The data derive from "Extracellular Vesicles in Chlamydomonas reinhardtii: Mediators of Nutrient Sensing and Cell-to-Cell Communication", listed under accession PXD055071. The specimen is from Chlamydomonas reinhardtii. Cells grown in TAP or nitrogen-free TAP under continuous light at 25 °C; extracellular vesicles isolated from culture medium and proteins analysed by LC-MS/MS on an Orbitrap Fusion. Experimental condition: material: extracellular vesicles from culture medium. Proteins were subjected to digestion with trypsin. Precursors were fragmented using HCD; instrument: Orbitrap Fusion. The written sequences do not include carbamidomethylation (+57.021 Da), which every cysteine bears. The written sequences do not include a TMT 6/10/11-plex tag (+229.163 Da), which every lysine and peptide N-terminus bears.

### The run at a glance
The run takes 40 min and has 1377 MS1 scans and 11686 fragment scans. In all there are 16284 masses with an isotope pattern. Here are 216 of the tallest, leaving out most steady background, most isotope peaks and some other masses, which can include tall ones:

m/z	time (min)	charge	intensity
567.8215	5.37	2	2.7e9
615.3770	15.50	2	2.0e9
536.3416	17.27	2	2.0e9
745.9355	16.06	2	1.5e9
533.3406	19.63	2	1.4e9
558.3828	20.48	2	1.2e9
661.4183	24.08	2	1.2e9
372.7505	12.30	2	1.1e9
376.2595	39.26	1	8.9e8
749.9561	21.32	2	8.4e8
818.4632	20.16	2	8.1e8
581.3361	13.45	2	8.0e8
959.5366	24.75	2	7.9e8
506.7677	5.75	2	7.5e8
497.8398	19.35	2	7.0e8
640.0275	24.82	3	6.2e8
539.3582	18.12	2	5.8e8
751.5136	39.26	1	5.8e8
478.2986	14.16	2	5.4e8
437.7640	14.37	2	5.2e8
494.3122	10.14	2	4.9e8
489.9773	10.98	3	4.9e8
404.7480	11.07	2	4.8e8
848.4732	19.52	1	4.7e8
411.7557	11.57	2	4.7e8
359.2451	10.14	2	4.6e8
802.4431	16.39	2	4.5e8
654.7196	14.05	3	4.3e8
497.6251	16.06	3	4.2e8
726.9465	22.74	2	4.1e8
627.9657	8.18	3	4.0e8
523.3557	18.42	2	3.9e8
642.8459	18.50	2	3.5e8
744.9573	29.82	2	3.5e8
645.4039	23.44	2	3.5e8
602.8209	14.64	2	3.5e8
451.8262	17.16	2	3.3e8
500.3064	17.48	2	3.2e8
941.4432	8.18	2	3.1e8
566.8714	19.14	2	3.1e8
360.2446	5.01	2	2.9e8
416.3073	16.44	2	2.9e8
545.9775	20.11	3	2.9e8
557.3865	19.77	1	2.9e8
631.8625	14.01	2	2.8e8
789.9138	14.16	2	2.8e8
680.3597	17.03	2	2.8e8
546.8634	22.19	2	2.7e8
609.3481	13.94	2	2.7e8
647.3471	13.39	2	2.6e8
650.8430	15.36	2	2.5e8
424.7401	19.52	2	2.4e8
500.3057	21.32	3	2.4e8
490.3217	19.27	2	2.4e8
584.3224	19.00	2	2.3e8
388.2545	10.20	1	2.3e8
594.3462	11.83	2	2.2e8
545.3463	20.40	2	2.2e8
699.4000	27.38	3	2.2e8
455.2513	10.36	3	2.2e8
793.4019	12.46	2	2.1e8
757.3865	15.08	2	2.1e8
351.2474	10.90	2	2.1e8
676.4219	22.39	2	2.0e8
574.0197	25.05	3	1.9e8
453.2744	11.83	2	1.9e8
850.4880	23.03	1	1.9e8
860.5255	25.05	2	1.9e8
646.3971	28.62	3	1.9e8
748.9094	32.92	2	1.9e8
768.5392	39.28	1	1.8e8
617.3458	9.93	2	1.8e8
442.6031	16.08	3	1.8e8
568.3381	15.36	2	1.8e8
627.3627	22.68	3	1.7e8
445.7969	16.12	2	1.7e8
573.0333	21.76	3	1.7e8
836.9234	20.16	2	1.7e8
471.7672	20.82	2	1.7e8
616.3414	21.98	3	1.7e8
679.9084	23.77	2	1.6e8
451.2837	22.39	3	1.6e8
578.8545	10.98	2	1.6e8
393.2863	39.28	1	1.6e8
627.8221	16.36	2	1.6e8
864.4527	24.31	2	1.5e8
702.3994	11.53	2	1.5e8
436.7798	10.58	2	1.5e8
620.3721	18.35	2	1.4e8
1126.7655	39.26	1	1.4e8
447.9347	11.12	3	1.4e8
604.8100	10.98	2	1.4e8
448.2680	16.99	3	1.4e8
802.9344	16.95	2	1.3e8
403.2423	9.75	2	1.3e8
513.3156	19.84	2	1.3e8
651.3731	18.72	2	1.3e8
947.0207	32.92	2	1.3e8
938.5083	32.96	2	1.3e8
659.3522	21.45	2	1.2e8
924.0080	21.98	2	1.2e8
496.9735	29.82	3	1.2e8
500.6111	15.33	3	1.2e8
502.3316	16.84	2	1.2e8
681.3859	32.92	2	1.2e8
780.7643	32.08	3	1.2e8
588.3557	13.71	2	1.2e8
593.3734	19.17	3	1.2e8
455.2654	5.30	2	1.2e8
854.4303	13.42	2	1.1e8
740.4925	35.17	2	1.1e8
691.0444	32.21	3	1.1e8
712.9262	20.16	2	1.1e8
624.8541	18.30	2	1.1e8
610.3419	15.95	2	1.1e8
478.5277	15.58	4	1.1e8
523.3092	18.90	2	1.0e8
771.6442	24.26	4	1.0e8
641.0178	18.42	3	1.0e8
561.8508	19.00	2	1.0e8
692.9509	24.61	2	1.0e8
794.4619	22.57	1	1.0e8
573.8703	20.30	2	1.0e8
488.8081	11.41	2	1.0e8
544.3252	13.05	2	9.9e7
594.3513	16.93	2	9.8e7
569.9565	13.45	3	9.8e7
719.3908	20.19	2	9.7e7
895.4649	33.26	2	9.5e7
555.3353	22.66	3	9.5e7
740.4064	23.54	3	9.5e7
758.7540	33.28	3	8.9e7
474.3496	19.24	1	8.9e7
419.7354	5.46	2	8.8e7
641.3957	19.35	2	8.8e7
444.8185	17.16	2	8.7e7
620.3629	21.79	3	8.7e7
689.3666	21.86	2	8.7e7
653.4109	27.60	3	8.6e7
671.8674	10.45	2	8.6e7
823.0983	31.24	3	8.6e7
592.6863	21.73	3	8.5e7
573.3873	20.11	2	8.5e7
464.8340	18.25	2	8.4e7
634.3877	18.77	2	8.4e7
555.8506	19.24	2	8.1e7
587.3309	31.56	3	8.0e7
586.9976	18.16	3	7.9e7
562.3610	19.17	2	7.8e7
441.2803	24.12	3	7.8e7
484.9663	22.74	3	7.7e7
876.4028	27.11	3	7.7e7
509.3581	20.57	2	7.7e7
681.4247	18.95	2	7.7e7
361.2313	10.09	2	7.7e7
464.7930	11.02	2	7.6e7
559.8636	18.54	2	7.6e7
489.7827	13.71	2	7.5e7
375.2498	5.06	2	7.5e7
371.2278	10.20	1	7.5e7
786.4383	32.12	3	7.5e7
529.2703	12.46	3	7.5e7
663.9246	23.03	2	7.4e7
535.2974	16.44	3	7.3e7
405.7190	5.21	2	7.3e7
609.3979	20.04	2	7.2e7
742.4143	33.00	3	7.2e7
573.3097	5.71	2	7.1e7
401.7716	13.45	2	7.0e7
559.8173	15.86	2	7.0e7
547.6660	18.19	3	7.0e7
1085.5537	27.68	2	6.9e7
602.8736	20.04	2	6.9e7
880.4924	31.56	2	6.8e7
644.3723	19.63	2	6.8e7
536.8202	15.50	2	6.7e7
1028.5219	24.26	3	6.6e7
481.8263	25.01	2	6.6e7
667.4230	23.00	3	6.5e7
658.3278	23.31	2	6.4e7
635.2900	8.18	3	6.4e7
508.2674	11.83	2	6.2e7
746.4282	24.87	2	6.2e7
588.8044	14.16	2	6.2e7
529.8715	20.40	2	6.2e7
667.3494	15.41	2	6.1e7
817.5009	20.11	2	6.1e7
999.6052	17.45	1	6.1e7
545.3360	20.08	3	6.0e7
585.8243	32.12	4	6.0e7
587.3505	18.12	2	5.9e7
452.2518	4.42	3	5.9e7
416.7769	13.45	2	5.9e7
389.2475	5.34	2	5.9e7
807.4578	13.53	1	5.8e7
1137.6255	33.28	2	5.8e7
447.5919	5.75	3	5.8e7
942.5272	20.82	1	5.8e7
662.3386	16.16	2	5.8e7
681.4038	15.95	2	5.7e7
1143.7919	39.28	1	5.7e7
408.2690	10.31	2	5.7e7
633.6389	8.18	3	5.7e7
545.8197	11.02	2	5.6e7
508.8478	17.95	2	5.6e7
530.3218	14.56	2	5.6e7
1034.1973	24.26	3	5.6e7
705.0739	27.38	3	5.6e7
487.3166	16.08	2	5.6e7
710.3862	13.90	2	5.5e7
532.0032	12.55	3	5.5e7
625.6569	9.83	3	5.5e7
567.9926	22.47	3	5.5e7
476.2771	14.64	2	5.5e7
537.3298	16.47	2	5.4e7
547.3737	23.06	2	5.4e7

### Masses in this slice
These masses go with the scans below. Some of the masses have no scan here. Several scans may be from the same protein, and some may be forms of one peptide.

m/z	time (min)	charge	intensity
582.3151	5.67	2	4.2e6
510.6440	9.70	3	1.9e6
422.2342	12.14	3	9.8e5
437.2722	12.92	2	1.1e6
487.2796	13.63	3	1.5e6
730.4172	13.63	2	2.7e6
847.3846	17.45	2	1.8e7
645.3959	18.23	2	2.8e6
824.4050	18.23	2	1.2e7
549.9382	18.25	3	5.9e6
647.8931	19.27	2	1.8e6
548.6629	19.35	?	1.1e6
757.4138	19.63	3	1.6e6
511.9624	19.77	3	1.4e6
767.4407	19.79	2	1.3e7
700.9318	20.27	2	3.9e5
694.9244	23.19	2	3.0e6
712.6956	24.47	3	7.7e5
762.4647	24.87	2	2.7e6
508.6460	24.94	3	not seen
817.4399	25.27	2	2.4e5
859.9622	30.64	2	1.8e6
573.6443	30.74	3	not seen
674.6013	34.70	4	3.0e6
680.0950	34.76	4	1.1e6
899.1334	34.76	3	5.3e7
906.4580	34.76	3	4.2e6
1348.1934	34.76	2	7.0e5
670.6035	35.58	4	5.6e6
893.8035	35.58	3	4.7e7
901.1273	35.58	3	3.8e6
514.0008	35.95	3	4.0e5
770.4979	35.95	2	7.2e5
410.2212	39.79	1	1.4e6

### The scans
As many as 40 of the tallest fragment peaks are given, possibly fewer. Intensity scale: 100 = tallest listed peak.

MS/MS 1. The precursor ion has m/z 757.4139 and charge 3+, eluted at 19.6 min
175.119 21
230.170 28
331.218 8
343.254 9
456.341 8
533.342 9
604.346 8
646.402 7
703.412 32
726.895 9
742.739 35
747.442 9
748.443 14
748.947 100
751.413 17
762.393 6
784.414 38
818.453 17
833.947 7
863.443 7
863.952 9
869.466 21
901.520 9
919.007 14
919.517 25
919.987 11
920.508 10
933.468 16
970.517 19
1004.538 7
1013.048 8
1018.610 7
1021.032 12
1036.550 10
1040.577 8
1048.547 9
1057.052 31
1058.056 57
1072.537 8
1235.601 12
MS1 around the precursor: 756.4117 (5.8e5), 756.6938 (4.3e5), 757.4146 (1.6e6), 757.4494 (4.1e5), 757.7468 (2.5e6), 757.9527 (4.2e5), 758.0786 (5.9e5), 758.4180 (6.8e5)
Rank 1: TTLTTATVYRDDVAVTSAR 99%
Protein: Chitinase (CHLRE_01g002787v5, A0A2K3E4S5)
Labelled peaks:
175.119  y1
604.346  y6
703.412  y7
818.453  y8
933.468  y9
762.393  y14²⁺
863.443  y16²⁺
919.987  y17²⁺
970.517  y18²⁺
331.218  b1
646.402  b4
747.442  b5
919.517  b7
1018.610  b8
726.895  b11²⁺
784.414  b12²⁺
833.947  b13²⁺
869.466  b14²⁺
919.007  b15²⁺
1013.048  b17²⁺
1048.547  b18²⁺
1072.537  y10-NH3
1235.601  y11-NH3
901.520  b7-H2O
1004.538  b17-NH3²⁺
751.413  precursor-H2O³⁺
230.170  cleaved tag
863.952  y16²⁺ iso1

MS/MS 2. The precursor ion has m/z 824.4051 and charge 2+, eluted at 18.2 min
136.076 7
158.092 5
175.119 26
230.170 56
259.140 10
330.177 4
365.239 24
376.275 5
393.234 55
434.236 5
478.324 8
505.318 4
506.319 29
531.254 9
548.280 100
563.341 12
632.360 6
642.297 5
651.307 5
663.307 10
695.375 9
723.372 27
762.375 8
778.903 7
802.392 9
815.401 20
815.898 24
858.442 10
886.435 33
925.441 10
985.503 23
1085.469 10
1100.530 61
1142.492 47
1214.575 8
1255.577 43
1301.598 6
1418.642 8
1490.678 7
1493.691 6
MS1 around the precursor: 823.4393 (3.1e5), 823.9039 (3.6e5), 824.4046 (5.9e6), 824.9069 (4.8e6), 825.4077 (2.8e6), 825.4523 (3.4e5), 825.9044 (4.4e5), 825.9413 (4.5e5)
Rank 1: YLGCYVDNSATR 99%
Protein: WSC domain-containing protein (CHLRE_10g427800v5, A0A2K3D9L8)
Labelled peaks:
175.119  y1
434.236  y4
548.280  y5
663.307  y6
762.375  y7
925.441  y8
1085.469  y9
1142.492  y10
1255.577  y11
393.234  b1
506.319  b2
563.341  b3
723.372  b4
886.435  b5
985.503  b6
1100.530  b7
1214.575  b8
1301.598  b9
158.092  y1-NH3
259.140  y2-NH3
330.177  y3-NH3
531.254  y5-NH3
365.239  a1
478.324  a2
695.375  a4
858.442  a5
815.401  precursor-H2O²⁺
815.898  precursor-NH3²⁺
136.076  immonium Y
230.170  cleaved tag

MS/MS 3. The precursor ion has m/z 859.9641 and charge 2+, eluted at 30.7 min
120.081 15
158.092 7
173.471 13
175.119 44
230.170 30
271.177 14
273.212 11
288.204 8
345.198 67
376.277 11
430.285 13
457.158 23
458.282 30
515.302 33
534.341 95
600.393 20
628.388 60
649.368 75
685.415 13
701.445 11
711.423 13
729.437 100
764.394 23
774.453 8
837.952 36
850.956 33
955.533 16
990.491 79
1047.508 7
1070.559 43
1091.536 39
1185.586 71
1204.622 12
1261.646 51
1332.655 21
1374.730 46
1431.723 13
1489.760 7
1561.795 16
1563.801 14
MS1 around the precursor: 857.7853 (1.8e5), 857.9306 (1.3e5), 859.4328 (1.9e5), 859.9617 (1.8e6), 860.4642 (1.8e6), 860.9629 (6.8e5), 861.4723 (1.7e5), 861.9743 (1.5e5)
Rank 1: DLGLTPEDDFVLR 99%
Protein: Dynein alpha chain, flagellar outer arm (ODA11, Q39610)
Labelled peaks:
175.119  y1
288.204  y2
534.341  y4
649.368  y5
764.394  y6
990.491  y8
1091.536  y9
1204.622  y10
1261.646  y11
1374.730  y12
345.198  b1
458.282  b2
515.302  b3
628.388  b4
729.437  b5
955.533  b7
1070.559  b8
1185.586  b9
1332.655  b10
1431.723  b11
158.092  y1-NH3
271.177  y2-NH3
711.423  b5-H2O
430.285  a2
600.393  a4
701.445  a5
850.956  precursor-H2O²⁺
457.158  internal PEDD
120.081  immonium F
230.170  cleaved tag

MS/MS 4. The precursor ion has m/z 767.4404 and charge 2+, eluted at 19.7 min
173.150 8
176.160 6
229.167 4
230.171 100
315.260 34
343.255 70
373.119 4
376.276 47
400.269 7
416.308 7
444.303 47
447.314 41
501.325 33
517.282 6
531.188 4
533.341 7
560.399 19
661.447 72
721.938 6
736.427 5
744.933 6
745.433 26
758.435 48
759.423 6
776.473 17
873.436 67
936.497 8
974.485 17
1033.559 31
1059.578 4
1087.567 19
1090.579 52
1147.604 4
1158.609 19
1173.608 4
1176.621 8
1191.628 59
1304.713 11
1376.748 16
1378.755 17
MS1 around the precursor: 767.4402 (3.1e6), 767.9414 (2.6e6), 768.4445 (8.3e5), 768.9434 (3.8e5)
Rank 1: LTGPCDTLAK 99%
Protein: Pherophorin domain-containing protein (CHLRE_05g238687v5, A0A2K3DT09)
Labelled peaks:
376.276  y1
447.314  y2
560.399  y3
661.447  y4
776.473  y5
936.497  y6
1033.559  y7
517.282  y7²⁺
1090.579  y8
1191.628  y9
343.255  b1
444.303  b2
501.325  b3
873.436  b6
974.485  b7
1087.567  b8
1158.609  b9
1173.608  y9-H2O
315.260  a1
416.308  a2
1059.578  a8
758.435  precursor-H2O²⁺
373.119  internal PCD
230.171  cleaved tag

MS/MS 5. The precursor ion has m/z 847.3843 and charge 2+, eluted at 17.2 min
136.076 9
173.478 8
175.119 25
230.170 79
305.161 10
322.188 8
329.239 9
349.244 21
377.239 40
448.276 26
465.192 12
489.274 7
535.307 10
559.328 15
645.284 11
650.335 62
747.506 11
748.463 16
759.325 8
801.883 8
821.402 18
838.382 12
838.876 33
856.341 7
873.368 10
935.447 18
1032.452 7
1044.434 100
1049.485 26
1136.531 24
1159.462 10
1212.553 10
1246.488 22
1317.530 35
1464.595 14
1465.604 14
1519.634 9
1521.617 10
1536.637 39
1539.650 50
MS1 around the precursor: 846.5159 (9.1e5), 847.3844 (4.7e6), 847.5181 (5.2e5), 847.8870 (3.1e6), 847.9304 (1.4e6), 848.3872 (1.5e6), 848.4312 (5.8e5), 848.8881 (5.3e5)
Rank 1: FASN[Deamidated]GNNNYCFR 99%
Protein: Pherophorin domain-containing protein (CHLRE_05g238687v5, A0A2K3DT09)
Labelled peaks:
175.119  y1
322.188  y2
645.284  y4
759.325  y5
873.368  y6
1044.434  y8
1159.462  y9
1246.488  y10
1317.530  y11
377.239  b1
448.276  b2
535.307  b3
650.335  b4
821.402  b6
935.447  b7
1049.485  b8
1212.553  b9
305.161  y2-NH3
465.192  y3-NH3
856.341  y6-NH3
1032.452  b8-NH3
349.244  a1
838.382  precursor-H2O²⁺
838.876  precursor-NH3²⁺
136.076  immonium Y
230.170  cleaved tag

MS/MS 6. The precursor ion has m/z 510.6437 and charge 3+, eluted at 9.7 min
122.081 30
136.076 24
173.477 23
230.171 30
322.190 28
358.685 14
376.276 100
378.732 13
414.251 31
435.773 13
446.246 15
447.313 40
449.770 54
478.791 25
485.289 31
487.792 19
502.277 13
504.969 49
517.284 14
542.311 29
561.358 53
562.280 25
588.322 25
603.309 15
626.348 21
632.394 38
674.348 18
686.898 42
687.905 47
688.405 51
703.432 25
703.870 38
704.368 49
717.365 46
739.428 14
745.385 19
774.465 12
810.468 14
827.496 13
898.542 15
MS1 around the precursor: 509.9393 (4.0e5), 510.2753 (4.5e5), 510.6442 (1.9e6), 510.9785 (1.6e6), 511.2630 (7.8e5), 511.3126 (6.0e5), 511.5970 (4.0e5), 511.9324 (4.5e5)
Rank 1: RQELAAANAK 99%
Protein: Dynein alpha chain, flagellar outer arm (ODA11, Q39610)
Labelled peaks:
376.276  y1
447.313  y2
561.358  y3
632.394  y4
703.432  y5
774.465  y6
322.190  b3²⁺
378.732  b4²⁺
827.496  b5
414.251  b5²⁺
449.770  b6²⁺
485.289  b7²⁺
542.311  b8²⁺
626.348  b3-NH3
739.428  b4-NH3
810.468  b5-NH3
504.969  precursor-NH3³⁺
230.171  cleaved tag

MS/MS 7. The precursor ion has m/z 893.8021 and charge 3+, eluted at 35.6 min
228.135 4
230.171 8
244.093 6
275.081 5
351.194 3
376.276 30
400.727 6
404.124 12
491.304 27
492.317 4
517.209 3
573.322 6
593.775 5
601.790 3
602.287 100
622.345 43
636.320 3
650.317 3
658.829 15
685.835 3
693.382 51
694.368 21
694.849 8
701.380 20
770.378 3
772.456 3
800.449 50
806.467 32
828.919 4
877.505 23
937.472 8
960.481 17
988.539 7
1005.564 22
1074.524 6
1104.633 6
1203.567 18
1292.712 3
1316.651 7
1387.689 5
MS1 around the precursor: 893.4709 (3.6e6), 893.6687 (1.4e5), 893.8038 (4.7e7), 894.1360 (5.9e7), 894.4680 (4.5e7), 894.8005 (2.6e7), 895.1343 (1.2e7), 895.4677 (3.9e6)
Rank 1: TNQQVCNELASTVQALAMDK 99%
Protein: Pherophorin domain-containing protein (CHLRE_05g238687v5, A0A2K3DT09)
Labelled peaks:
376.276  y1
491.304  y2
622.345  y3
693.382  y4
806.467  y5
877.505  y6
1005.564  y7
1104.633  y8
1292.712  y10
573.322  b3
701.380  b4
800.449  b5
960.481  b6
1074.524  b7
1203.567  b8
1316.651  b9
1387.689  b10
988.539  y7-NH3
772.456  a5
228.135  internal QV
244.093  internal NE
275.081  internal CN
404.124  internal CNE
517.209  internal CNEL
230.171  cleaved tag

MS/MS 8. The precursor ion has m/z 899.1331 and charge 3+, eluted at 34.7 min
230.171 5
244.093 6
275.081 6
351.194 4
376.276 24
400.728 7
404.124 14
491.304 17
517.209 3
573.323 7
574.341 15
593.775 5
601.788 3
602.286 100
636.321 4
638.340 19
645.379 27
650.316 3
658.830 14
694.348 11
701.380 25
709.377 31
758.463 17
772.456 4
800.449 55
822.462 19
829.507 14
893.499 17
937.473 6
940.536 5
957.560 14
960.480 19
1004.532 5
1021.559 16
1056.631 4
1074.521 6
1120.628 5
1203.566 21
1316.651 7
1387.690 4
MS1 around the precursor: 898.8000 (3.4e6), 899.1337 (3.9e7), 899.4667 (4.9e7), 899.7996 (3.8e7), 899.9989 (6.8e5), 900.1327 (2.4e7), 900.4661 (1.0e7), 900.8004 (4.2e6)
Compared with scan 7, this peptide measures about 15.99 Da heavier. The peaks in common include that scan's b5, b6, b7, b8, b9, b10, y1 and y2. Moved by the same mass: that scan's y3 to 638.340, y4 to 709.377, y5 to 822.462, y6 to 893.499, y7 to 1021.559.
Rank 1: TNQQVCNELASTVQALAM[Oxidation]DK 99%
Protein: Pherophorin domain-containing protein (CHLRE_05g238687v5, A0A2K3DT09)
Labelled peaks:
376.276  y1
491.304  y2
638.340  y3
709.377  y4
822.462  y5
893.499  y6
1021.559  y7
1120.628  y8
573.323  b3
701.380  b4
800.449  b5
960.480  b6
1074.521  b7
1203.566  b8
1316.651  b9
1387.690  b10
574.341  y3-CH4SO
645.379  y4-CH4SO
758.463  y5-CH4SO
957.560  y7-CH4SO
1004.532  y7-NH3
1056.631  y8-CH4SO
772.456  a5
244.093  internal NE
275.081  internal CN
404.124  internal CNE
517.209  internal CNEL
230.171  cleaved tag

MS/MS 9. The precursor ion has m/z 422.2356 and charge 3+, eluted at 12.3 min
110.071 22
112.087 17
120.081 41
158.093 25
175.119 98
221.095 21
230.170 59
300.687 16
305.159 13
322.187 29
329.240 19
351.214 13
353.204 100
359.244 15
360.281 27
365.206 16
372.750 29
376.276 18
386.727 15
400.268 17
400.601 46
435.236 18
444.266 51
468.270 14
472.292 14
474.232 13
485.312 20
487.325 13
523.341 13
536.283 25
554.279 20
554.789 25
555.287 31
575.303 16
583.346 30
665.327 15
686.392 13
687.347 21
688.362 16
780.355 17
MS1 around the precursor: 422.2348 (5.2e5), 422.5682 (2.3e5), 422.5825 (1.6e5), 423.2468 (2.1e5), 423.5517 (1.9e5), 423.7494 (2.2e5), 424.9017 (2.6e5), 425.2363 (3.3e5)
Rank 1: VRDEDVFR 99%
Protein: Dynein alpha chain, flagellar outer arm (ODA11, Q39610)
Labelled peaks:
175.119  y1
322.187  y2
536.283  y4
665.327  y5
780.355  y6
329.240  b1
300.687  b3²⁺
365.206  b4²⁺
158.093  y1-NH3
305.159  y2-NH3
583.346  b3-NH3
112.087  immonium R-NH3
120.081  immonium F
230.170  cleaved tag

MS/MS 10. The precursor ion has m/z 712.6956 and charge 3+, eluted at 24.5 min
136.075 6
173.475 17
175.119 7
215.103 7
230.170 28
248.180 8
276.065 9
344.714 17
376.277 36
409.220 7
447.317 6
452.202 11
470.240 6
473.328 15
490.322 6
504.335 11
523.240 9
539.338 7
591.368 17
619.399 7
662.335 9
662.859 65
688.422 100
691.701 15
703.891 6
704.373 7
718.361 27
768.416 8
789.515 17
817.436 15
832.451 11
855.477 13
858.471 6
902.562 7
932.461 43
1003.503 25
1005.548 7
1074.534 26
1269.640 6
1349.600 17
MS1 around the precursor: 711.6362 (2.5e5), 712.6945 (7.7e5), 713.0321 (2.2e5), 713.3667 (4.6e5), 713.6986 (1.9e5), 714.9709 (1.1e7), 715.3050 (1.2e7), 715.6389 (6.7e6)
Rank 1: MELDVDAACDVPSQK 99%
Protein: Pherophorin domain-containing protein (CHLRE_05g238687v5, A0A2K3DT09)
Labelled peaks:
376.277  y1
504.335  y2
591.368  y3
688.422  y4
344.714  y4²⁺
718.361  b4
817.436  b5
932.461  b6
1003.503  b7
1074.534  b8
1349.600  b10
215.103  internal DV
276.065  internal CD
230.170  cleaved tag

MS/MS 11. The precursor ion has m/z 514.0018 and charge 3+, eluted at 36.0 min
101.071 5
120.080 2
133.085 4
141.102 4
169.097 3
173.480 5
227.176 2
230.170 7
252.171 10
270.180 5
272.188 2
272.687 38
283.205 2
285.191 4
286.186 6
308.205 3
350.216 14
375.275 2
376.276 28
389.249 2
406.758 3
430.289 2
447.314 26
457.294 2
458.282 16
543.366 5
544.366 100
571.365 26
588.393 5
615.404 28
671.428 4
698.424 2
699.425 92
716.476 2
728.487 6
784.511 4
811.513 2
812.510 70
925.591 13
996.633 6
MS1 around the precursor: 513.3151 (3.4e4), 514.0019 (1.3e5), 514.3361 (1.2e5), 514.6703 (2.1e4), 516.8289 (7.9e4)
Rank 1: DLLQLLAPAK 99%
Protein: Uncharacterized protein (CHLRE_13g564500v5, A0A2K3CZ84)
Labelled peaks:
376.276  y1
447.314  y2
544.366  y3
272.687  y3²⁺
615.404  y4
308.205  y4²⁺
728.487  y5
458.282  b2
571.365  b3
699.425  b4
812.510  b5
925.591  b6
996.633  b7
430.289  a2
543.366  a3
671.428  a4
784.511  a5
141.102  internal AP-CO
169.097  internal AP
227.176  internal LL
101.071  immonium Q
230.170  cleaved tag

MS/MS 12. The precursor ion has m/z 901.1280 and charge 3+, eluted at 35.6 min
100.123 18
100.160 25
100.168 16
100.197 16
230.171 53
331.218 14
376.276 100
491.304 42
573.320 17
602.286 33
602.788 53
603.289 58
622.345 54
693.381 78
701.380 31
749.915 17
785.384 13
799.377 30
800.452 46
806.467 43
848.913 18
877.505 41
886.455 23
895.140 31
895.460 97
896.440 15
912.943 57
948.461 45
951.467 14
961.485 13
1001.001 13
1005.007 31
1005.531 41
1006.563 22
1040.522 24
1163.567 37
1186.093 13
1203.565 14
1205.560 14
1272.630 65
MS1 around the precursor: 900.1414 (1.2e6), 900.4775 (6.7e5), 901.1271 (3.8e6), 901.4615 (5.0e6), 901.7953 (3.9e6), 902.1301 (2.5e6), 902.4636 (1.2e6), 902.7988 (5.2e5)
Rank 1: no peptide assigned

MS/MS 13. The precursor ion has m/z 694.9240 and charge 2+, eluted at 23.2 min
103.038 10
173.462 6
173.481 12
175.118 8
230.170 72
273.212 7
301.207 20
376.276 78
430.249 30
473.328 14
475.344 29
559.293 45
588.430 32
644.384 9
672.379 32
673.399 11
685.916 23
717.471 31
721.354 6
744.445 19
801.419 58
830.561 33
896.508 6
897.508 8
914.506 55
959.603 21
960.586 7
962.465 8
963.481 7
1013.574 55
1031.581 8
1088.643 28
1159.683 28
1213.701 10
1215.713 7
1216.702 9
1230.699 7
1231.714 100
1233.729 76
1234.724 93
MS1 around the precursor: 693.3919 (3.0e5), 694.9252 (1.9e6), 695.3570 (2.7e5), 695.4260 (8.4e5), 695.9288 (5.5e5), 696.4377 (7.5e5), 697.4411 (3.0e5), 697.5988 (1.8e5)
Rank 1: AEEIELVK 99%
Protein: Gliding motility related CaM kinase (CHLRE_16g665364v5, Q6V8K6)
Labelled peaks:
376.276  y1
475.344  y2
588.430  y3
717.471  y4
830.561  y5
959.603  y6
1088.643  y7
301.207  b1
430.249  b2
559.293  b3
672.379  b4
801.419  b5
914.506  b6
1013.574  b7
273.212  a1
644.384  a4
685.916  precursor-H2O²⁺
230.170  cleaved tag

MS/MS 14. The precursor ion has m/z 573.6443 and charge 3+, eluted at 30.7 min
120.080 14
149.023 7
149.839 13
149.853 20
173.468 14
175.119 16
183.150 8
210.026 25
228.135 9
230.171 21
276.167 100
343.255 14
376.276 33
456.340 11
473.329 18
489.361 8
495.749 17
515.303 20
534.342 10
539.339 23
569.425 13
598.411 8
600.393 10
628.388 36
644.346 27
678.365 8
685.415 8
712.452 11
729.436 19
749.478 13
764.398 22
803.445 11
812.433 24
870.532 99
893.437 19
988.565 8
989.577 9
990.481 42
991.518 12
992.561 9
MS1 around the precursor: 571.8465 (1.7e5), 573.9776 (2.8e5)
The same neutral mass as scan 3, in a different charge state and at about the same time. Recurring here: scan 3's b3, b4, b5, y1, y4, y6 and y8.
Rank 1: DLGLTPEDDFVLR 98%
Protein: Dynein alpha chain, flagellar outer arm (ODA11, Q39610)
Labelled peaks:
175.119  y1
534.342  y4
764.398  y6
893.437  y7
990.481  y8
495.749  y8²⁺
515.303  b3
628.388  b4
729.436  b5
600.393  a4
120.080  immonium F
230.171  cleaved tag

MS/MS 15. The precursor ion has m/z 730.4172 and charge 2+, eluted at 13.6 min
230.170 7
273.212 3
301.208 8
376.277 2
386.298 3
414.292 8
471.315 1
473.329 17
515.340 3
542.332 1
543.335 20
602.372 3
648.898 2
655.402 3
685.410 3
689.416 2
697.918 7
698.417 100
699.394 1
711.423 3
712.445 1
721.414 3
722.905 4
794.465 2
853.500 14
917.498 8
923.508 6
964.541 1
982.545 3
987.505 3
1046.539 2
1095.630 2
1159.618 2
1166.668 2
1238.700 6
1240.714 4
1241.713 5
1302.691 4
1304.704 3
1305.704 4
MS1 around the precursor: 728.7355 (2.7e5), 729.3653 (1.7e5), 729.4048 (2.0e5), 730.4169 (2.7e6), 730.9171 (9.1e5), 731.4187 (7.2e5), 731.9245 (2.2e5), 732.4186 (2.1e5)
Rank 1: AIEPAM[Oxidation]EPK 99%
Protein: Gliding motility related CaM kinase (CHLRE_16g665364v5, Q6V8K6)
Labelled peaks:
376.277  y1
473.329  y2
602.372  y3
917.498  y6
1046.539  y7
1159.618  y8
301.208  b1
414.292  b2
543.335  b3
711.423  b5
987.505  b7
685.410  y4-CH4SO
853.500  y6-CH4SO
982.545  y7-CH4SO
1095.630  y8-CH4SO
794.465  b6-CH4SO
923.508  b7-CH4SO
273.212  a1
386.298  a2
515.340  a3
698.417  precursor-CH4SO²⁺
721.414  precursor-H2O²⁺
230.170  cleaved tag

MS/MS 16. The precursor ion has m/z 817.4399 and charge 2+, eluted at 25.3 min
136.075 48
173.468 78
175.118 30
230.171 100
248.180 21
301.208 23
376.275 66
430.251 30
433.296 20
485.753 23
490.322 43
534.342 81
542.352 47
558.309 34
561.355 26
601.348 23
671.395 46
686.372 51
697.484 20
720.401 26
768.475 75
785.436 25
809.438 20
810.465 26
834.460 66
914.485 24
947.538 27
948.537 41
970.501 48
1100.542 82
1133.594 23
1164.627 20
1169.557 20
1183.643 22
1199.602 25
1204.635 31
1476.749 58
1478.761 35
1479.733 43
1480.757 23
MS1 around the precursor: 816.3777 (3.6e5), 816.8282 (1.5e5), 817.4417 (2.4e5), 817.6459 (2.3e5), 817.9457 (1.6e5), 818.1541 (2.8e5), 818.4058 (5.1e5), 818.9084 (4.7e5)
Rank 1: AEAGQVEADVLFR 99%
Protein: Dynein alpha chain, flagellar outer arm (ODA11, Q39610)
Labelled peaks:
175.118  y1
534.342  y4
720.401  y6
1133.594  y10
1204.635  y11
301.208  b1
430.251  b2
558.309  b4
686.372  b5
785.436  b6
914.485  b7
1100.542  b9
1199.602  b10
230.171  cleaved tag

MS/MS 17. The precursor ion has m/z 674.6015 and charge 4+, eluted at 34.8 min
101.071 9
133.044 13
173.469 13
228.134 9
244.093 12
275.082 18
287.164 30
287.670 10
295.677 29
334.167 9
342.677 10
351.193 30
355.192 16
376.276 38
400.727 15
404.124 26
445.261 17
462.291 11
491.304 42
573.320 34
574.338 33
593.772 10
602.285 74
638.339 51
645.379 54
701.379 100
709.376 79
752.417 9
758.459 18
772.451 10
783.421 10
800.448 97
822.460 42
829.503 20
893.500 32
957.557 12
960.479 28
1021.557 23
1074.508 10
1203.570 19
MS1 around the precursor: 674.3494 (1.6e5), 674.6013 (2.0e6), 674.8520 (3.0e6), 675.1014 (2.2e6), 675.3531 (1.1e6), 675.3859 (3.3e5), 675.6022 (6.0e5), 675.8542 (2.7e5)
Same neutral mass as scan 8, in a different charge state and at about the same time. Shared peaks include scan 8's b8, y1, y2, y3, y4, y5, y6 and y7.
Rank 1: TNQQVCNELASTVQALAM[Oxidation]DK 99%
Protein: Pherophorin domain-containing protein (CHLRE_05g238687v5, A0A2K3DT09)
Labelled peaks:
376.276  y1
491.304  y2
638.339  y3
709.376  y4
355.192  y4²⁺
822.460  y5
893.500  y6
1021.557  y7
445.261  b2
573.320  b3
701.379  b4
800.448  b5
960.479  b6
1203.570  b8
574.338  y3-CH4SO
645.379  y4-CH4SO
758.459  y5-CH4SO
829.503  y6-CH4SO
957.557  y7-CH4SO
783.421  b5-NH3
772.451  a5
228.134  internal QV
244.093  internal NE
275.082  internal CN
404.124  internal CNE
101.071  immonium Q
133.044  immonium C(cam)

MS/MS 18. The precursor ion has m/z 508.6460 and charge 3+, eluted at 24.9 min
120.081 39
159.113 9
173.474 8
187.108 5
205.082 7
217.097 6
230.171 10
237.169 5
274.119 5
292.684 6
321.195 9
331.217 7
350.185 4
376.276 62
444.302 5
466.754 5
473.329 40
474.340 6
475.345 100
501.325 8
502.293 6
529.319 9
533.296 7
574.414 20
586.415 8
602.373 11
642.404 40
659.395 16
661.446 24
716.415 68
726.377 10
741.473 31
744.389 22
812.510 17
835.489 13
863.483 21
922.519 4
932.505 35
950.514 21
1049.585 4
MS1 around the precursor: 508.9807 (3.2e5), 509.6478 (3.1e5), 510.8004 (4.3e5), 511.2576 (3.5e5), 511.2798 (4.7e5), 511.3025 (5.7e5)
Rank 1: TLGTGGFSVVK 99%
Protein: Gliding motility related CaM kinase (CHLRE_16g665364v5, Q6V8K6)
Labelled peaks:
376.276  y1
475.345  y2
574.414  y3
661.446  y4
331.217  b1
444.302  b2
501.325  b3
602.373  b4
659.395  b5
716.415  b6
863.483  b7
950.514  b8
1049.585  b9
932.505  b8-H2O
473.329  a3
835.489  a7
922.519  a8
159.113  internal SV-CO
187.108  internal SV
120.081  immonium F
230.171  cleaved tag

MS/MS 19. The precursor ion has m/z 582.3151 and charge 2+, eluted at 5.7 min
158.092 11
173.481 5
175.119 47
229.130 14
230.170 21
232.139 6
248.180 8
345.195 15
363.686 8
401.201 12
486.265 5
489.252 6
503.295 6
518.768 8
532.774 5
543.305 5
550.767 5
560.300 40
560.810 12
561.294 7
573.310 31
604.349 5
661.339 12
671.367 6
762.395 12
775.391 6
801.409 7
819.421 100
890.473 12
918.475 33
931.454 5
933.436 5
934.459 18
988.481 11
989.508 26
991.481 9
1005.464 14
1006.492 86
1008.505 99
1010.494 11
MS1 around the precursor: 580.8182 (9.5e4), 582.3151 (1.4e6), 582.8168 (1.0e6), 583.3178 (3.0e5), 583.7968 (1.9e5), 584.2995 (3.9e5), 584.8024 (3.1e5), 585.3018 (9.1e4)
Rank 1: DGSATTGVAR 99%
Protein: Chitinase (CHLRE_01g002787v5, A0A2K3E4S5)
Labelled peaks:
175.119  y1
503.295  y5
604.349  y6
345.195  b1
489.252  b3
661.339  b5
762.395  b6
819.421  b7
918.475  b8
989.508  b9
158.092  y1-NH3
229.130  y2-NH3
486.265  y5-NH3
801.409  b7-H2O
573.310  precursor-H2O²⁺
230.170  cleaved tag

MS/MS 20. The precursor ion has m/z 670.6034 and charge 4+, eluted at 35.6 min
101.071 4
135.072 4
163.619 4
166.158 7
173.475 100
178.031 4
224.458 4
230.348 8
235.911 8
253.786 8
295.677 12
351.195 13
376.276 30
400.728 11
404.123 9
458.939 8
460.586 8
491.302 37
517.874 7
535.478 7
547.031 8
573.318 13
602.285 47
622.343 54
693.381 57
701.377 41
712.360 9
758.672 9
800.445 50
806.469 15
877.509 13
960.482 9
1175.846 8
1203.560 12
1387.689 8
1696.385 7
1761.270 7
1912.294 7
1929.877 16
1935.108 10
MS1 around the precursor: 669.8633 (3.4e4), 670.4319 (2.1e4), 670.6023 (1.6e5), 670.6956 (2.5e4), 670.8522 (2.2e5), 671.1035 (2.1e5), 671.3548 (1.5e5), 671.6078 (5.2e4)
The same neutral mass as scan 7, in a different charge state and at about the same time. The peaks in common include that scan's b8, b10, y1, y2, y3, y4, y5 and y6.
Rank 1: TNQQVCNELASTVQALAMDK 99%
Protein: Pherophorin domain-containing protein (CHLRE_05g238687v5, A0A2K3DT09)
Labelled peaks:
376.276  y1
491.302  y2
622.343  y3
693.381  y4
806.469  y5
877.509  y6
573.318  b3
701.377  b4
800.445  b5
960.482  b6
1203.560  b8
1387.689  b10
404.123  internal CNE
101.071  immonium Q

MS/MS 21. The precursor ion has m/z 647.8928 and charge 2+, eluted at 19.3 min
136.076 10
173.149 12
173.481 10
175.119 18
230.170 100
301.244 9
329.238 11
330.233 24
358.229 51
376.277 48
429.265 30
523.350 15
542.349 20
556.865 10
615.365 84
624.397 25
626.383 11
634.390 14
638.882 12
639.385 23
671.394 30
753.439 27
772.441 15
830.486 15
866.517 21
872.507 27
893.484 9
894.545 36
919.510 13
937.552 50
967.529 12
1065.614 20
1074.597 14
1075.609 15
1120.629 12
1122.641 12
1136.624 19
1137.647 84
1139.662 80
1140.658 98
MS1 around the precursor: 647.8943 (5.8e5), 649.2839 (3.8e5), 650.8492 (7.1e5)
Rank 1: QALETFK 99%
Protein: Dynein alpha chain, flagellar outer arm (ODA11, Q39610)
Labelled peaks:
376.277  y1
523.350  y2
624.397  y3
753.439  y4
866.517  y5
937.552  y6
358.229  b1
429.265  b2
542.349  b3
671.394  b4
772.441  b5
919.510  b6
330.233  a1
638.882  precursor-H2O²⁺
639.385  precursor-NH3²⁺
230.170  cleaved tag

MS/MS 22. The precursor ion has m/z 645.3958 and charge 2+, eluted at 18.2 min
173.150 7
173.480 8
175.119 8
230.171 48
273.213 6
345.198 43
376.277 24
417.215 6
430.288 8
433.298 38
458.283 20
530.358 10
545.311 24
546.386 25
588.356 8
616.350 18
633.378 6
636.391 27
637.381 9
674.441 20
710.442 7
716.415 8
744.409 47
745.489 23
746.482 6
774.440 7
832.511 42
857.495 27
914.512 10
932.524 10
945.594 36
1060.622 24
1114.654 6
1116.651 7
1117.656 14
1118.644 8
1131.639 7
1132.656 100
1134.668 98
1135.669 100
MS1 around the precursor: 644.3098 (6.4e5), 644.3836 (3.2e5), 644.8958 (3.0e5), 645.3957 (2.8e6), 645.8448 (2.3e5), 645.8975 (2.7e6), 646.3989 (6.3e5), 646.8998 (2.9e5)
Rank 1: DLSAQLGK 99%
Protein: Dynein alpha chain, flagellar outer arm (ODA11, Q39610)
Labelled peaks:
376.277  y1
433.298  y2
546.386  y3
674.441  y4
832.511  y6
945.594  y7
345.198  b1
458.283  b2
545.311  b3
616.350  b4
744.409  b5
857.495  b6
914.512  b7
430.288  a2
588.356  a4
716.415  a5
636.391  precursor-H2O²⁺
230.171  cleaved tag

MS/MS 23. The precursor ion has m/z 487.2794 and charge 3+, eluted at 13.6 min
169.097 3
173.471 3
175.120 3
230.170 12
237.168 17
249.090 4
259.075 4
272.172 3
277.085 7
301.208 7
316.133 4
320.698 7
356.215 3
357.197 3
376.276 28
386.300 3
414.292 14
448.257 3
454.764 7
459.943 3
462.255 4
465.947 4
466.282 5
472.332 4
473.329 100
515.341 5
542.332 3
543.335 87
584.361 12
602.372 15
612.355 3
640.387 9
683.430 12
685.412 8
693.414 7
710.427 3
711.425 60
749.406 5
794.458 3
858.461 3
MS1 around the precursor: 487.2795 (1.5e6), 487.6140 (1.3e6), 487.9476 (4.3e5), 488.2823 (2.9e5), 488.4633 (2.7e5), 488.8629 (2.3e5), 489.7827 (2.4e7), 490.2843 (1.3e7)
Same neutral mass as scan 15, at another charge and at about the same time. Recurring here: scan 15's b1, b2, b3, b5, y1, y2 and y3.
Rank 1: AIEPAM[Oxidation]EPK 99%
Protein: Gliding motility related CaM kinase (CHLRE_16g665364v5, Q6V8K6)
Labelled peaks:
376.276  y1
473.329  y2
237.168  y2²⁺
602.372  y3
749.406  y4
301.208  b1
414.292  b2
543.335  b3
640.387  b4
711.425  b5
858.461  b6
584.361  y3-H2O
685.412  y4-CH4SO
693.414  b5-H2O
794.458  b6-CH4SO
386.300  a2
515.341  a3
683.430  a5
465.947  precursor-CH4SO³⁺
169.097  internal PA
249.090  internal M[Oxidation]E-CO
259.075  internal M[Oxidation]E-H2O
277.085  internal M[Oxidation]E
316.133  internal PAM[Oxidation]
230.170  cleaved tag
466.282  precursor-CH4SO³⁺ iso1

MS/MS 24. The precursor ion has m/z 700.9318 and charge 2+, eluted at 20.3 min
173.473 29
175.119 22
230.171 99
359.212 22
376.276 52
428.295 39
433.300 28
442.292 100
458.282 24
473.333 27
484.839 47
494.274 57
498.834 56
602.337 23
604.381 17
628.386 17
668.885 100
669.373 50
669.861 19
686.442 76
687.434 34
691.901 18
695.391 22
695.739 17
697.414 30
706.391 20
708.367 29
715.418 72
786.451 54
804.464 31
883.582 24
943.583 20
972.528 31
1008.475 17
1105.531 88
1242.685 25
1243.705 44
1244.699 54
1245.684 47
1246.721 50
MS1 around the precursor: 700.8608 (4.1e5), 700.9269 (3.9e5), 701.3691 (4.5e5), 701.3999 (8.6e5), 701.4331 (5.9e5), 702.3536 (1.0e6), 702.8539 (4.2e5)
Rank 1: EVSGLPGVGK 99%
Protein: Crossover junction endonuclease MUS81-like HHH domain-containing protein (CHLRE_09g388726v5, A0A2K3DDZ0)
Labelled peaks:
376.276  y1
433.300  y2
686.442  y5
943.583  y8
359.212  b1
458.282  b2
602.337  b4
715.418  b5
697.414  b5-H2O
230.171  cleaved tag

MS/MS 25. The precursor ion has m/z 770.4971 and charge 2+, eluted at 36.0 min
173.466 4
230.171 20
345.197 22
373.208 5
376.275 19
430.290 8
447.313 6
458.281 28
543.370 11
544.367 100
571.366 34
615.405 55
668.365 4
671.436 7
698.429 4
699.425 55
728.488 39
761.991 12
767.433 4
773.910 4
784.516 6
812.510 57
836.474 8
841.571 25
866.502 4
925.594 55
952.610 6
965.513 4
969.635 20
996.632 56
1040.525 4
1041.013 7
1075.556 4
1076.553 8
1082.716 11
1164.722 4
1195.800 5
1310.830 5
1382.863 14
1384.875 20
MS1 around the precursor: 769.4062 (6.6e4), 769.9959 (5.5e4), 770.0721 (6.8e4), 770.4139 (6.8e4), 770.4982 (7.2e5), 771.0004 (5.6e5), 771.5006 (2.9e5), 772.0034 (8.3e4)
Same neutral mass as scan 11, in a different charge state and at about the same time. The peaks in common include scan 11's b5, b6, b7, y1, y2, y3, y4 and y5.
Rank 1: DLLQLLAPAK 99%
Protein: Uncharacterized protein (CHLRE_13g564500v5, A0A2K3CZ84)
Labelled peaks:
376.275  y1
447.313  y2
544.367  y3
615.405  y4
728.488  y5
841.571  y6
969.635  y7
1082.716  y8
1195.800  y9
345.197  b1
458.281  b2
571.366  b3
699.425  b4
812.510  b5
925.594  b6
996.632  b7
1164.722  b9
952.610  y7-NH3
430.290  a2
543.370  a3
784.516  a5
761.991  precursor-NH3²⁺
230.171  cleaved tag

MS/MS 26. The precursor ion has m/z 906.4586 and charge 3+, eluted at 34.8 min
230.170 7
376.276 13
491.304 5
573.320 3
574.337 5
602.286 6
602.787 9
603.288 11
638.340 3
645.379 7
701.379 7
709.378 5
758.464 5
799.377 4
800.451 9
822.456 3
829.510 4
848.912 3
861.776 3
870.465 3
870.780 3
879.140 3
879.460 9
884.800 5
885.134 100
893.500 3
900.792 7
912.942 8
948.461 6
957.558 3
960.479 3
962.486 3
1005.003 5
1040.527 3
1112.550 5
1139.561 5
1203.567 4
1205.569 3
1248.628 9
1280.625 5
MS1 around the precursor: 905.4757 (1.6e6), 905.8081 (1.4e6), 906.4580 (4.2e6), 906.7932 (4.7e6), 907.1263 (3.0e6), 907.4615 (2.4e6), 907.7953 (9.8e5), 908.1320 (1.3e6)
Relative to scan 8, this peptide measures about 21.98 Da heavier. The peaks in common include that scan's b5, b6, y1, y2, y3, y4, y5 and y6.
Rank 1: TNQQVCNELASTVQALAM[Oxidation]DK, carrying a sodium ion in place of a proton (+21.982 Da) at an undetermined site 90%
Protein: Pherophorin domain-containing protein (CHLRE_05g238687v5, A0A2K3DT09)
Labelled peaks:
376.276  y1
491.304  y2
638.340  y3
709.378  y4
822.456  y5
893.500  y6
879.460  y14²⁺
573.320  b3
701.379  b4
800.451  b5
960.479  b6
574.337  y3-CH4SO
645.379  y4-CH4SO
758.464  y5-CH4SO
957.558  y7-CH4SO
885.134  precursor-CH4SO³⁺
900.792  precursor-NH3³⁺
230.170  cleaved tag

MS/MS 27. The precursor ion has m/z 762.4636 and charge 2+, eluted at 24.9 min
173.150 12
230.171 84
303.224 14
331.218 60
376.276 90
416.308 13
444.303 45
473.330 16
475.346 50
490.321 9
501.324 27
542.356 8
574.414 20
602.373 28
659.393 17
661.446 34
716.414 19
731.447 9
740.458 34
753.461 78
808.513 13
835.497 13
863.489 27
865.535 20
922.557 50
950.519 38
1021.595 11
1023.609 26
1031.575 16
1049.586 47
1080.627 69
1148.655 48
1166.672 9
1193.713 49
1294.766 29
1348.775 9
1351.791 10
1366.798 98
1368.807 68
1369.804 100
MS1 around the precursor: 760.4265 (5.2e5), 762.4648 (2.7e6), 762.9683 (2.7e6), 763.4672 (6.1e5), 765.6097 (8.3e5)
Same neutral mass as scan 18, at another charge and at about the same time. Recurring here: that scan's b6, b7, b8, b9, y1, y2, y3 and y4.
Rank 1: TLGTGGFSVVK 99%
Protein: Gliding motility related CaM kinase (CHLRE_16g665364v5, Q6V8K6)
Labelled peaks:
376.276  y1
475.346  y2
574.414  y3
661.446  y4
808.513  y5
865.535  y6
922.557  y7
1023.609  y8
1080.627  y9
1193.713  y10
331.218  b1
444.303  b2
501.324  b3
602.373  b4
659.393  b5
716.414  b6
863.489  b7
950.519  b8
1049.586  b9
1148.655  b10
1031.575  b9-H2O
303.224  a1
416.308  a2
473.330  a3
1021.595  a9
753.461  precursor-H2O²⁺
230.171  cleaved tag

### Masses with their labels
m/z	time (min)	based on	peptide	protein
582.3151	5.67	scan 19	DGSATTGVAR	Chitinase (A0A2K3E4S5)
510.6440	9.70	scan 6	RQELAAANAK	ODA11
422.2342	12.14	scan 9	VRDEDVFR	ODA11
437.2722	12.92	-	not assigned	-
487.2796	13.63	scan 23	AIEPAM[Oxidation]EPK	Gliding motility related CaM kinase (Q6V8K6)
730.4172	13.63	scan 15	AIEPAM[Oxidation]EPK	Gliding motility related CaM kinase (Q6V8K6)
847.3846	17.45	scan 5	FASN[Deamidated]GNNNYCFR	Pherophorin domain-containing protein (A0A2K3DT09)
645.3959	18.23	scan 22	DLSAQLGK	ODA11
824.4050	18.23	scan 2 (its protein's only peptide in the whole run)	YLGCYVDNSATR	WSC domain-containing protein (A0A2K3D9L8) (rests on one peptide)
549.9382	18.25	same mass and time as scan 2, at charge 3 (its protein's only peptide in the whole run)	YLGCYVDNSATR	WSC domain-containing protein (A0A2K3D9L8) (rests on one peptide)
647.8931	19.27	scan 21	QALETFK	ODA11
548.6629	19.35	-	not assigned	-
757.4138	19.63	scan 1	TTLTTATVYRDDVAVTSAR	Chitinase (A0A2K3E4S5)
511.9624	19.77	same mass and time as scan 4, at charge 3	LTGPCDTLAK	Pherophorin domain-containing protein (A0A2K3DT09)
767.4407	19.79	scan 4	LTGPCDTLAK	Pherophorin domain-containing protein (A0A2K3DT09)
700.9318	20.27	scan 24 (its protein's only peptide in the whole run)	EVSGLPGVGK	Crossover junction endonuclease MUS81-like HHH domain-containing protein (A0A2K3DDZ0) (rests on one peptide)
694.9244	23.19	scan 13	AEEIELVK	Gliding motility related CaM kinase (Q6V8K6)
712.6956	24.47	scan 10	MELDVDAACDVPSQK	Pherophorin domain-containing protein (A0A2K3DT09)
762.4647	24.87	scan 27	TLGTGGFSVVK	Gliding motility related CaM kinase (Q6V8K6)
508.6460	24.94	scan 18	TLGTGGFSVVK	Gliding motility related CaM kinase (Q6V8K6)
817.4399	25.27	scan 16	AEAGQVEADVLFR	ODA11
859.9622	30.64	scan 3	DLGLTPEDDFVLR	ODA11
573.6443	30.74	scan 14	DLGLTPEDDFVLR	ODA11
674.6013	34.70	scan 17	TNQQVCNELASTVQALAM[Oxidation]DK	Pherophorin domain-containing protein (A0A2K3DT09)
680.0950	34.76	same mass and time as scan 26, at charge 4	TNQQVCNELASTVQALAM[Oxidation]DK with a sodium ion in place of a proton (+21.982 Da); the site is not settled	Pherophorin domain-containing protein (A0A2K3DT09)
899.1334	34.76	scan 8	TNQQVCNELASTVQALAM[Oxidation]DK	Pherophorin domain-containing protein (A0A2K3DT09)
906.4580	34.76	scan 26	TNQQVCNELASTVQALAM[Oxidation]DK with a sodium ion in place of a proton (+21.982 Da); the site is not settled	Pherophorin domain-containing protein (A0A2K3DT09)
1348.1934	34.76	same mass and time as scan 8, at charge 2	TNQQVCNELASTVQALAM[Oxidation]DK	Pherophorin domain-containing protein (A0A2K3DT09)
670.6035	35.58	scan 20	TNQQVCNELASTVQALAMDK	Pherophorin domain-containing protein (A0A2K3DT09)
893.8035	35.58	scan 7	TNQQVCNELASTVQALAMDK	Pherophorin domain-containing protein (A0A2K3DT09)
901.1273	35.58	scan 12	not assigned	-
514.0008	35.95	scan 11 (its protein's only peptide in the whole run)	DLLQLLAPAK	Uncharacterized protein (A0A2K3CZ84) (rests on one peptide)
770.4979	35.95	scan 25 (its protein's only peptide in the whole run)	DLLQLLAPAK	Uncharacterized protein (A0A2K3CZ84) (rests on one peptide)
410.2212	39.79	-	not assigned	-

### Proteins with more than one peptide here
- Scans 1 and 19: 2 peptides of Chitinase (CHLRE_01g002787v5, A0A2K3E4S5). These scans cover residues 3937-3955 and 4042-4051 of its 4346 residues.
- Scans 3, 6, 9, 14, 16, 21 and 22: 6 peptides of Dynein alpha chain, flagellar outer arm (ODA11, Q39610). These scans cover residues 1198-1205, 1728-1735, 1928-1940, 1989-2001, 3179-3188 and 4224-4230 of its 4499 residues.
- Scans 4, 5, 7, 8, 10, 17, 20 and 26: 4 peptides of Pherophorin domain-containing protein (CHLRE_05g238687v5, A0A2K3DT09). These scans cover residues 92-106, 156-165, 472-491 and 621-632 of its 768 residues.
- Scans 13, 15, 18, 23 and 27: 3 peptides of Gliding motility related CaM kinase (CHLRE_16g665364v5, Q6V8K6). These scans cover residues 110-117, 138-146 and 191-201 of its 465 residues.